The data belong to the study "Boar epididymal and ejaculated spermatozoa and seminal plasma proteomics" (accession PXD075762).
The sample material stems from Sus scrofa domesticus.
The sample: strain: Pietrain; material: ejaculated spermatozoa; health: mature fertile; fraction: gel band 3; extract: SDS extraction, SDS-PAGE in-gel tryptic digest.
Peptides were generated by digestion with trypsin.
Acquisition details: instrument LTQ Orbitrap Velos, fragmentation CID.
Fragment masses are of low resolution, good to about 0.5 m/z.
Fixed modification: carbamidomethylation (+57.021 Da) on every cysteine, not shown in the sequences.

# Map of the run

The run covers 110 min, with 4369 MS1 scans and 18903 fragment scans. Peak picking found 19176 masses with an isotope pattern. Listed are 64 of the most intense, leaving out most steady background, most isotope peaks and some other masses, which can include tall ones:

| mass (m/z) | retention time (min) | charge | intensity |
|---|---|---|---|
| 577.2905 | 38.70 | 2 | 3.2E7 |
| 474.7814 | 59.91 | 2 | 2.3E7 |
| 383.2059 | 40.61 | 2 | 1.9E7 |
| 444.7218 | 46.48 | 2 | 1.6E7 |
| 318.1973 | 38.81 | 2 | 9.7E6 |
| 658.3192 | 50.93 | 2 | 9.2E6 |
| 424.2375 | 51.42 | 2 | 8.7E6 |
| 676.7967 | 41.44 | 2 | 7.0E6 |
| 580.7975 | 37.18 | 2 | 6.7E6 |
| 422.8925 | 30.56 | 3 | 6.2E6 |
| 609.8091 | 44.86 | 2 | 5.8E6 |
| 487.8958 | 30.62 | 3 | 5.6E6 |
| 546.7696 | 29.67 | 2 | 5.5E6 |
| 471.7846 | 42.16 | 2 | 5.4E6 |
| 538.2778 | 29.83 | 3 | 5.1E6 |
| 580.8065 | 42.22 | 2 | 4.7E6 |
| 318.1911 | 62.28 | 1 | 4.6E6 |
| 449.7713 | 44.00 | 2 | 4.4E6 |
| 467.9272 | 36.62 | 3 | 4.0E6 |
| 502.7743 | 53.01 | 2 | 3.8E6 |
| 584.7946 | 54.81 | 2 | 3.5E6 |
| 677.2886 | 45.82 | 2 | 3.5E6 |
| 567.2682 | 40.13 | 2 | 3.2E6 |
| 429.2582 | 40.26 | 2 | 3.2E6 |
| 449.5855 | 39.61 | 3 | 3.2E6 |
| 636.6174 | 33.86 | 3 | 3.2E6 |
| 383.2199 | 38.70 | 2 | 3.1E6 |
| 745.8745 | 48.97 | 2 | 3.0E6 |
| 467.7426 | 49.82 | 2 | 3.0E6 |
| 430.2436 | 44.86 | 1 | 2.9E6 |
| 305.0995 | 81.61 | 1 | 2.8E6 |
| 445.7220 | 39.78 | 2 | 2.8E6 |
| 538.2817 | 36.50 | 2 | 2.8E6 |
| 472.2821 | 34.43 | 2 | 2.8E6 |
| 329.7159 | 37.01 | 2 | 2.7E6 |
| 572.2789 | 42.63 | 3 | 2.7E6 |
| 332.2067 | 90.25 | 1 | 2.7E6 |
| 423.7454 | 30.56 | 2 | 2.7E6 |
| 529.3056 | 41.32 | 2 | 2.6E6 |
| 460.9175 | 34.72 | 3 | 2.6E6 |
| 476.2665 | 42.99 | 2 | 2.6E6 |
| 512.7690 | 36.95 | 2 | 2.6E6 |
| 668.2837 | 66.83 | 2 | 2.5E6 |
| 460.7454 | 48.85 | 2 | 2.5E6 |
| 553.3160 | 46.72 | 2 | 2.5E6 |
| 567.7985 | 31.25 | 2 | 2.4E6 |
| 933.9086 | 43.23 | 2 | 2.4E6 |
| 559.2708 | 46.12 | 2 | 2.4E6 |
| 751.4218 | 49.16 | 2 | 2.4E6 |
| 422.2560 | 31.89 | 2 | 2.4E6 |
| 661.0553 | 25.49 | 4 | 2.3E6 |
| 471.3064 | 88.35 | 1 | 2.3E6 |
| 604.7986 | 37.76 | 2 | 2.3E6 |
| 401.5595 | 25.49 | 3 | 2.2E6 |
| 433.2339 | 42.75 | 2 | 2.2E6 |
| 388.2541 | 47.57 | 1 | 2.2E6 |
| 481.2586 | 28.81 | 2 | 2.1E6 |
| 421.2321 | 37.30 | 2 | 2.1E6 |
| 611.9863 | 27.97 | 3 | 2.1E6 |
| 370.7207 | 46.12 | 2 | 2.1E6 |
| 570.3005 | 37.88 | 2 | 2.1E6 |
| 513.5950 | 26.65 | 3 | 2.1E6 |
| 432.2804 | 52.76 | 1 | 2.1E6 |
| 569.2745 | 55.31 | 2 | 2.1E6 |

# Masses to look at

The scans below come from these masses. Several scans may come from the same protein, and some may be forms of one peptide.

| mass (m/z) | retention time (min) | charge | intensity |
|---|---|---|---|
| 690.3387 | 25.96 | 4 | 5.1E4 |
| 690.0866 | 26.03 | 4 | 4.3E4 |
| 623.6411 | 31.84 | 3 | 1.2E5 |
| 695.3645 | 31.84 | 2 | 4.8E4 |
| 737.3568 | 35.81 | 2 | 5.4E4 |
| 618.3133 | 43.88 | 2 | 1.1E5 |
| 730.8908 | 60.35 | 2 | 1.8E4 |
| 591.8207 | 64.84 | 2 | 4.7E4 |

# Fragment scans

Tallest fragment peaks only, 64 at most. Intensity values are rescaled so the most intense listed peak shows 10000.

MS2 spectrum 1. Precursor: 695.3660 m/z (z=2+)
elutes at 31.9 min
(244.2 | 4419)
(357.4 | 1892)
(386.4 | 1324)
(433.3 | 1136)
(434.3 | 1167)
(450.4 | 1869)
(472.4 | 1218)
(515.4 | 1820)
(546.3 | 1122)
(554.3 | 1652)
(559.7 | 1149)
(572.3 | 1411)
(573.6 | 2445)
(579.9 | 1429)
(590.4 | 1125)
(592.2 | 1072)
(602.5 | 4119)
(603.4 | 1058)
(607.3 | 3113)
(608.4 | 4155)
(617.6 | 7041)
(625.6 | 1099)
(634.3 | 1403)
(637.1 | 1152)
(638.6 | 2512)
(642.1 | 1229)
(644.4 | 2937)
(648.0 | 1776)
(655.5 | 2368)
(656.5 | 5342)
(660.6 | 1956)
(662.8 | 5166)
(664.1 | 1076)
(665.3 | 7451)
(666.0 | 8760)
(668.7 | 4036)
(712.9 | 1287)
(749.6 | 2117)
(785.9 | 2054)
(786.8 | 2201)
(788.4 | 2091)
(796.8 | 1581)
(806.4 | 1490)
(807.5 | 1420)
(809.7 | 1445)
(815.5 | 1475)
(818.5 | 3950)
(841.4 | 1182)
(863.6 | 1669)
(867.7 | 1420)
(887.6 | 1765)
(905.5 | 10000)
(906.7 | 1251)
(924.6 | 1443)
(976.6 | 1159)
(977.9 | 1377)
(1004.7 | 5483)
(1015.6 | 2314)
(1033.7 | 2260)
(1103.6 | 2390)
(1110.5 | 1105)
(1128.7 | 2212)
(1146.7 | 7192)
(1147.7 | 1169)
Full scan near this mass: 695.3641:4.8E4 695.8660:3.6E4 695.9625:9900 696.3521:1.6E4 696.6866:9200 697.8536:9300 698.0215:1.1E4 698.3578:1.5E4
Peak identities:
mz,ion
244.2,y2 +PK
357.4,y3 +L
515.4,y5 +TG
602.5,y6 +S
818.5,y8 +ES
905.5,y9 +S
1004.7,y10 +V
1103.6,y11 +V
386.4,b4
572.3,b6 +VS
788.4,b8 +ES
976.6,b10 +ST
1033.7,b11 +G
1146.7,b12 +L
554.3,b6-H2O
1015.6,b11-H2O
1128.7,b12-H2O
603.4,y6 M+1
906.7,y9 M+1
1147.7,b12 M+1
Peptide call: ASQVVSESSTGLPK [secure]

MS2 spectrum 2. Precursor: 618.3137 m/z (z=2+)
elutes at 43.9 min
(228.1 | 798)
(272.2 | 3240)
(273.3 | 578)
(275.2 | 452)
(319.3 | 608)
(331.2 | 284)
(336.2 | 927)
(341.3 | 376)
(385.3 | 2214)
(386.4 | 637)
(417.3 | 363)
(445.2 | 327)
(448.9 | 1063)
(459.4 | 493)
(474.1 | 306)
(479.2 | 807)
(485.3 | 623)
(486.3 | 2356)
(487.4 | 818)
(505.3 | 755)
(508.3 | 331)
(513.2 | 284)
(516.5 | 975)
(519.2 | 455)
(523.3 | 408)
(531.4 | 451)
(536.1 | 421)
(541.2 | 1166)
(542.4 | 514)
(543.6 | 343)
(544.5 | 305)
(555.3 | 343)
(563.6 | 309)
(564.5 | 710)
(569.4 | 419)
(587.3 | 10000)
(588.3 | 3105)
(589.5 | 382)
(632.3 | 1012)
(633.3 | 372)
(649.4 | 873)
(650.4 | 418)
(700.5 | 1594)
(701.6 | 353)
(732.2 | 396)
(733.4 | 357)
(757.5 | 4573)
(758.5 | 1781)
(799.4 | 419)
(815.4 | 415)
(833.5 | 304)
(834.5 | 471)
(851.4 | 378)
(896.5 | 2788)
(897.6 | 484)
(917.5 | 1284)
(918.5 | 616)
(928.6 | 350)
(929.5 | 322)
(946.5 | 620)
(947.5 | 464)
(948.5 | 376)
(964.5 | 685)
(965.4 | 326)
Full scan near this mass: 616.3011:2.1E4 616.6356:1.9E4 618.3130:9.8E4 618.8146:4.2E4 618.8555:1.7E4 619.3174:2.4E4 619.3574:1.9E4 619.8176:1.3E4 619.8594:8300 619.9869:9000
Peak identities:
mz,ion
272.2,y2 +PR
385.3,y3 +L
486.3,y4 +T
587.3,y5 +T
700.5,y6 +I
757.5,y7 +G
917.5,y8 +C
516.5,y9++ +N
319.3,b3 +FGN
479.2,b4 +C
536.1,b5 +G
649.4,b6 +I
851.4,b8 +TT
964.5,b9 +L
569.4,y5-H2O
519.2,b5-NH3
632.3,b6-NH3
833.5,b8-H2O
834.5,b8-NH3
946.5,b9-H2O
386.4,y3 M+1
487.4,y4 M+1
588.3,y5 M+1
633.3,b6-NH3 M+1
650.4,b6 M+1
701.6,y6 M+1
758.5,y7 M+1
918.5,y8 M+1
965.4,b9 M+1
Peptide call: FGNCGITTLPR [secure]

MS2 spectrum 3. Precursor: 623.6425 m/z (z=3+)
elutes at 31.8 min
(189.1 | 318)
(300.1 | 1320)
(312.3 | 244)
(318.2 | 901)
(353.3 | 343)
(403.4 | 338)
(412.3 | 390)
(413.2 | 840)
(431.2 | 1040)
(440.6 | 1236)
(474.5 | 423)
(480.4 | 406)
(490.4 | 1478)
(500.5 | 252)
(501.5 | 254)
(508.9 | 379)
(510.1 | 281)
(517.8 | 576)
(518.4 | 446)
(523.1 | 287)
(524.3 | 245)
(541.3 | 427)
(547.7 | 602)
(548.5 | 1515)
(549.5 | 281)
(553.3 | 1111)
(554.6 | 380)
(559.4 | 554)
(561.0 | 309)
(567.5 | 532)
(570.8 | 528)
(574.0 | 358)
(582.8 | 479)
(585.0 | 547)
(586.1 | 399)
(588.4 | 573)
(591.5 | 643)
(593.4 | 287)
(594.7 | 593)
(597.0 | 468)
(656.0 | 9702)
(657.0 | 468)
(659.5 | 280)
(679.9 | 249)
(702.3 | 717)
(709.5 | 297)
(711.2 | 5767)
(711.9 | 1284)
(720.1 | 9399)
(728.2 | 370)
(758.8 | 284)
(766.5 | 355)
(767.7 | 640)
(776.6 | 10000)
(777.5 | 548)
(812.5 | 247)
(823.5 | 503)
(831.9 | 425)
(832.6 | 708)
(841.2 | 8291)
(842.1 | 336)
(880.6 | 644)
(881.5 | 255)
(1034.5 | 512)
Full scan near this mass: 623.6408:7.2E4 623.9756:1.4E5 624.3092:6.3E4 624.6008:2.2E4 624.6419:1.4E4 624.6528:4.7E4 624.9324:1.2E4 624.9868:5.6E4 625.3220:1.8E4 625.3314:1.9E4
Peak identities:
mz,ion
312.3,y2 +HR
553.3,y4 +IQ
709.5,y6 +GV
766.5,y7 +G
823.5,y8 +G
880.6,y9 +G
490.4,y10++ +V
656.0,y13++ +SED
720.1,y14++ +Q
776.6,y15++ +I
841.2,y16++ +E
189.1,b2 +ST
318.2,b3 +E
431.2,b4 +I
559.4,b5 +Q
300.1,b3-H2O
413.2,b4-H2O
440.6,y9++ or y3
881.5,y9 M+1
Peptide call: STEIQSEDVGGGGVIQHR [secure]

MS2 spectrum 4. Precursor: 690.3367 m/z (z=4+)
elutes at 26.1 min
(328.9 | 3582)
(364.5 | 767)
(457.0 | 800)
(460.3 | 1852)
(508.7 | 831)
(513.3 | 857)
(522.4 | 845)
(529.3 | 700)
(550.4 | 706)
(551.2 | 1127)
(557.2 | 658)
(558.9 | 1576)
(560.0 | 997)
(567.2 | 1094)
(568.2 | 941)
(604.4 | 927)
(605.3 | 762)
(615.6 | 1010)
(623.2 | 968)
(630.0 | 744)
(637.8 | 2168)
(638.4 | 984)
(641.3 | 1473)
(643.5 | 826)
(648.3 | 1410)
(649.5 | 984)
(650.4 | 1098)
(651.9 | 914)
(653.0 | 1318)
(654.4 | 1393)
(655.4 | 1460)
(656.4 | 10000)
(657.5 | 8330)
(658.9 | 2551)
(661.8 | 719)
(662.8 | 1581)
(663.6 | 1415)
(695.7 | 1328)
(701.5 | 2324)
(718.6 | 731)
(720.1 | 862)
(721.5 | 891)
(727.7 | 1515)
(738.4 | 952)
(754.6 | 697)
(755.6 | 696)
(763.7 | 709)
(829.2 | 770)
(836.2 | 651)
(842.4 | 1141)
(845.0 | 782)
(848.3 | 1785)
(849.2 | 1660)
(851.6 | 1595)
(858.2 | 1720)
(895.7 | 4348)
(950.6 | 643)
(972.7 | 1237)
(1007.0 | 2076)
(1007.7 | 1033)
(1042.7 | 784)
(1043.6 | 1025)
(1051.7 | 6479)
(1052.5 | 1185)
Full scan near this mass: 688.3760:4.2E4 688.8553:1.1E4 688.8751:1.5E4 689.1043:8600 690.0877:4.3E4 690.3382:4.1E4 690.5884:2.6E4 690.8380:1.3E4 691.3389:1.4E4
Peak identities:
mz,ion
460.3,y4
656.4,y6 +PV
328.9,y6++
364.5,y7++ +A
721.5,y14++
858.2,y17++ +GES
1043.6,b10
522.4,b10++
615.6,b12++ +GE
658.9,b13++ +S
895.7,b17++
972.7,b19++ +PG
1051.7,b21++ +SA
638.4,y6-H2O
950.6,y10-H2O
738.4,b7-H2O
1042.7,b21-H2O++
Peptide call: SQSARPESSIGESSKEEPGSAPVSPTR isolated at M+1 [probable]

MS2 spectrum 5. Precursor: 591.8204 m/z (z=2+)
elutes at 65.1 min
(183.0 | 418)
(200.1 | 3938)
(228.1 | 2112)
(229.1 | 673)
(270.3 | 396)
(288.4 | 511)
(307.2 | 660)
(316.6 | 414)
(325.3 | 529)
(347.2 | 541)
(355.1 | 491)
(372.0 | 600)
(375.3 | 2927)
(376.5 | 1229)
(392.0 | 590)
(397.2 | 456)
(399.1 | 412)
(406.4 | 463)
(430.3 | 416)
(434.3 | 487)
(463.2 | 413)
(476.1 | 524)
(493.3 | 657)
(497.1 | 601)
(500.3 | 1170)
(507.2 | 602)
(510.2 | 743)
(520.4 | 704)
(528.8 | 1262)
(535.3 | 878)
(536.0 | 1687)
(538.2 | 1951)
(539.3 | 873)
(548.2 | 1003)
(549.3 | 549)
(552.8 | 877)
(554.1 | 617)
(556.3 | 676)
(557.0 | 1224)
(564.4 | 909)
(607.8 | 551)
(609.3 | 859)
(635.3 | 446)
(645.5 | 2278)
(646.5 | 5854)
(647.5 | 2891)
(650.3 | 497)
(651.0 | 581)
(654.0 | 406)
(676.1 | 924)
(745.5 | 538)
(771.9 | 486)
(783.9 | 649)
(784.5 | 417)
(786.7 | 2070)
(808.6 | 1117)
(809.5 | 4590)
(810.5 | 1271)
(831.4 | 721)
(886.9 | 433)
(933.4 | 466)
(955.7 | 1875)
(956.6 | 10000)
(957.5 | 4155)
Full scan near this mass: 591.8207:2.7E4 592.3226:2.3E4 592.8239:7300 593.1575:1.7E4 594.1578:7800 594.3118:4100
Peak identities:
mz,ion
288.4,y2 +LR
548.2,y4 +M[Oxidation]I
645.5,y5 +P
808.6,y6 +Y
955.7,y7 +F
228.1,b2 +NI
375.3,b3 +F
538.2,b4 +Y
635.3,b5 +P
270.3,y2-H2O
520.4,b4-H2O
200.1,a2
347.2,a3
539.3,b4 M+1
Peptide call: NIFYPM[Oxidation]ILR [secure]

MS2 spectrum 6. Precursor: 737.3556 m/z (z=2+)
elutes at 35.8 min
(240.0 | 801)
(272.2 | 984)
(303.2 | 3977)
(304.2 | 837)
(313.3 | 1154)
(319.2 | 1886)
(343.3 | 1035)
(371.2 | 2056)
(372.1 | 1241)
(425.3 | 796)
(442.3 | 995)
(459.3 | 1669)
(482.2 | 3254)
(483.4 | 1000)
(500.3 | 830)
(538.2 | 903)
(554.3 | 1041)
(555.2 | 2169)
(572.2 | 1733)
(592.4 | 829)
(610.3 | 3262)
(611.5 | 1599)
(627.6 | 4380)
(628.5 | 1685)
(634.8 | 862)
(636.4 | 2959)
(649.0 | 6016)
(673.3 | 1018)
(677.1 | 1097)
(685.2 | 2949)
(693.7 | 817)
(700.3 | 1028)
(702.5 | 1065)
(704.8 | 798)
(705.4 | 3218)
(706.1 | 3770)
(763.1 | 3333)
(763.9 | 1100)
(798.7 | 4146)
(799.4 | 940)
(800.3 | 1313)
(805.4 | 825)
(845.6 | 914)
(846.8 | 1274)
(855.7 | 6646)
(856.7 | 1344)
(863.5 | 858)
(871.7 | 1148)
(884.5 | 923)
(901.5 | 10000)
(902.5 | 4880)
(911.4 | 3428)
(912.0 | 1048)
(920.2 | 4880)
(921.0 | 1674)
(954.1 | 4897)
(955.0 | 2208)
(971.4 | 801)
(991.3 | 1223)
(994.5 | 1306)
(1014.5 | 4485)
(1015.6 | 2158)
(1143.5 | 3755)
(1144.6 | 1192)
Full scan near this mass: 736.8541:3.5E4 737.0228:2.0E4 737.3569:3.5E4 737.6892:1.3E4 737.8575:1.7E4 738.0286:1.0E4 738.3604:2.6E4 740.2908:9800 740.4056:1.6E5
Peak identities:
mz,ion
319.2,y3 +TAK
482.2,y4 +Y
610.3,y5 +Q
901.5,y7 +YQ
1014.5,y8 +L
1143.5,y9 +E
636.4,y10++ +Q
572.2,b5
863.5,b7 +YQ
991.3,b8 +Q
554.3,b5-H2O
555.2,b5-NH3
442.3,b4-NH3 or y7-H2O++
483.4,y4 M+1
611.5,y5 M+1
902.5,y7 M+1
1015.6,y8 M+1
1144.6,y9 M+1
Peptide call: SNQELYQQYTAK isolated at M+1 [secure]

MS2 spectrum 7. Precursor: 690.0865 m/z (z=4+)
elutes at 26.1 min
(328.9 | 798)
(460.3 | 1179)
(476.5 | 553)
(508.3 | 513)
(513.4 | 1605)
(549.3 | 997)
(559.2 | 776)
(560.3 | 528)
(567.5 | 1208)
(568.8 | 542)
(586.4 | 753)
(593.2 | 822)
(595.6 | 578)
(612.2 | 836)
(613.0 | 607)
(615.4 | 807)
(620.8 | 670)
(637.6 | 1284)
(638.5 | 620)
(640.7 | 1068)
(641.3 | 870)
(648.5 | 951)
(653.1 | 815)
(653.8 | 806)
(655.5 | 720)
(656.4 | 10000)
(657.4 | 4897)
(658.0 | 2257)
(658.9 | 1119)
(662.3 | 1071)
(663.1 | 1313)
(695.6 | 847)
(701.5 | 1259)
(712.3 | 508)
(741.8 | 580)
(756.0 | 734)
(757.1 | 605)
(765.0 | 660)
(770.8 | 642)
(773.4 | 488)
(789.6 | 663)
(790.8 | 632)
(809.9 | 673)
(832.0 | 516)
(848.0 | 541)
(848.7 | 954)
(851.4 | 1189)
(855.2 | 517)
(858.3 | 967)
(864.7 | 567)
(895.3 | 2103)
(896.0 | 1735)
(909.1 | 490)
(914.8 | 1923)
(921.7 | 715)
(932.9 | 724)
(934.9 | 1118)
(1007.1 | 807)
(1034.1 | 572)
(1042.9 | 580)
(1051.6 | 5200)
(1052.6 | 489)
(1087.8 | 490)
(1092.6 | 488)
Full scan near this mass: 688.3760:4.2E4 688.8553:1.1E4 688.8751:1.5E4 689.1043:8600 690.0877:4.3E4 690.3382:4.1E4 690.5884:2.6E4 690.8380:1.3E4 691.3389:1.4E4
Peak identities:
mz,ion
460.3,y4
559.2,y5 +V
656.4,y6 +P
549.3,y11++
765.0,y15++
858.3,y17++ +GE
914.8,y18++ +I
615.4,b12++
895.3,b17++
1051.6,b21++
701.5,b21+++
934.9,b18-H2O++
1007.1,b20-H2O++
513.4,b5-NH3 or b10-H2O++
657.4,y6 M+1
Peptide call: SQSARPESSIGESSKEEPGSAPVSPTR [secure]

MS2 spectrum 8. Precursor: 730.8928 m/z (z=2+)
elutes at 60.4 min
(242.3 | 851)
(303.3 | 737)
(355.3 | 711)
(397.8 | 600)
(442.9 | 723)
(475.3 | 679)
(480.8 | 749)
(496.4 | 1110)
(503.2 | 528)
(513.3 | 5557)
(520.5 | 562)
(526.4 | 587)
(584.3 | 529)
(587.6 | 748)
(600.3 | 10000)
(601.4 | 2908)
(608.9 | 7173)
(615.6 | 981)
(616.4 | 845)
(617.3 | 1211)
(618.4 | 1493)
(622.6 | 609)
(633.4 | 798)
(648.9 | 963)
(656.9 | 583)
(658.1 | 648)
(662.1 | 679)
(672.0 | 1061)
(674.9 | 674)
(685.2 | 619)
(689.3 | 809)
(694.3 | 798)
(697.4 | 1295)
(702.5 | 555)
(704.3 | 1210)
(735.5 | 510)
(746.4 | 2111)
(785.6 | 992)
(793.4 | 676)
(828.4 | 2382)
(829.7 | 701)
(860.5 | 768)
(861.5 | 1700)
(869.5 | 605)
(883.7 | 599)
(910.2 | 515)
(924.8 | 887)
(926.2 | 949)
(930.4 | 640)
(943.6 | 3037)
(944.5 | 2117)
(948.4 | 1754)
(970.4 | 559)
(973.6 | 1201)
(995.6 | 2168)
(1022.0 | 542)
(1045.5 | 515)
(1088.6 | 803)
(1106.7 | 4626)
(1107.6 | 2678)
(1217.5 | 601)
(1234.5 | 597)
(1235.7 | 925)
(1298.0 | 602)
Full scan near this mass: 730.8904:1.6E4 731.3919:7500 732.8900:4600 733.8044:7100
Peak identities:
mz,ion
303.3,y2 +QR
513.3,y4 +PL
600.3,y5 +S
828.4,y7 +LD
943.6,y8 +D
1106.7,y9 +Y
1234.5,y10 +Q
355.3,b3 +LLQ
633.4,b5 +YD
746.4,b6 +L
861.5,b7 +D
948.4,b8 +S
1045.5,b9 +P
697.4,y6-H2O
1088.6,y9-H2O
1217.5,y10-NH3
608.9,y10-H2O++
930.4,b8-H2O
601.4,y5 M+1
944.5,y8 M+1
1107.6,y9 M+1
Peptide call: LLQYDLDSPLQR [secure]

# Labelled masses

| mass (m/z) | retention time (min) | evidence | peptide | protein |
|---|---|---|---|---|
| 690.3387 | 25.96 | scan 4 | SQSARPESSIGESSKEEPGSAPVSPTR isolated at M+1 | FAM194 C-terminal domain-containing protein (A0A8D1NPE8) |
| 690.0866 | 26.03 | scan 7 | SQSARPESSIGESSKEEPGSAPVSPTR | FAM194 C-terminal domain-containing protein (A0A8D1NPE8) |
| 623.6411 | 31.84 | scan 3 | STEIQSEDVGGGGVIQHR | Disintegrin and metalloproteinase domain-containing protein 9 (A0A287AE08) |
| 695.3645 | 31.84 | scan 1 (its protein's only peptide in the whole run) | ASQVVSESSTGLPK | DUF4795 domain-containing protein (A0A8D1WI34) (rests on one peptide) |
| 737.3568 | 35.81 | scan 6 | SNQELYQQYTAK isolated at M+1 | FAM194 C-terminal domain-containing protein (A0A8D1NPE8) |
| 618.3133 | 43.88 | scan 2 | FGNCGITTLPR | Disintegrin and metalloproteinase domain-containing protein 9 (A0A287AE08) |
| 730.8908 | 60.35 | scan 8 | LLQYDLDSPLQR | FAM194 C-terminal domain-containing protein (A0A8D1NPE8) |
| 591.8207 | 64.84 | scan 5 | NIFYPM[Oxidation]ILR | FAM194 C-terminal domain-containing protein (A0A8D1NPE8) |

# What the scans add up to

- Scans 2 and 3: 2 peptides of Disintegrin and metalloproteinase domain-containing protein 9 (A0A287AE08). These scans cover residues 573-583 and 716-733 of its 872 residues.
- Scans 4, 5, 6, 7 and 8: 4 peptides of FAM194 C-terminal domain-containing protein (A0A8D1NPE8). These scans cover residues 6-17, 284-292, 588-614 and 738-749 of its 861 residues.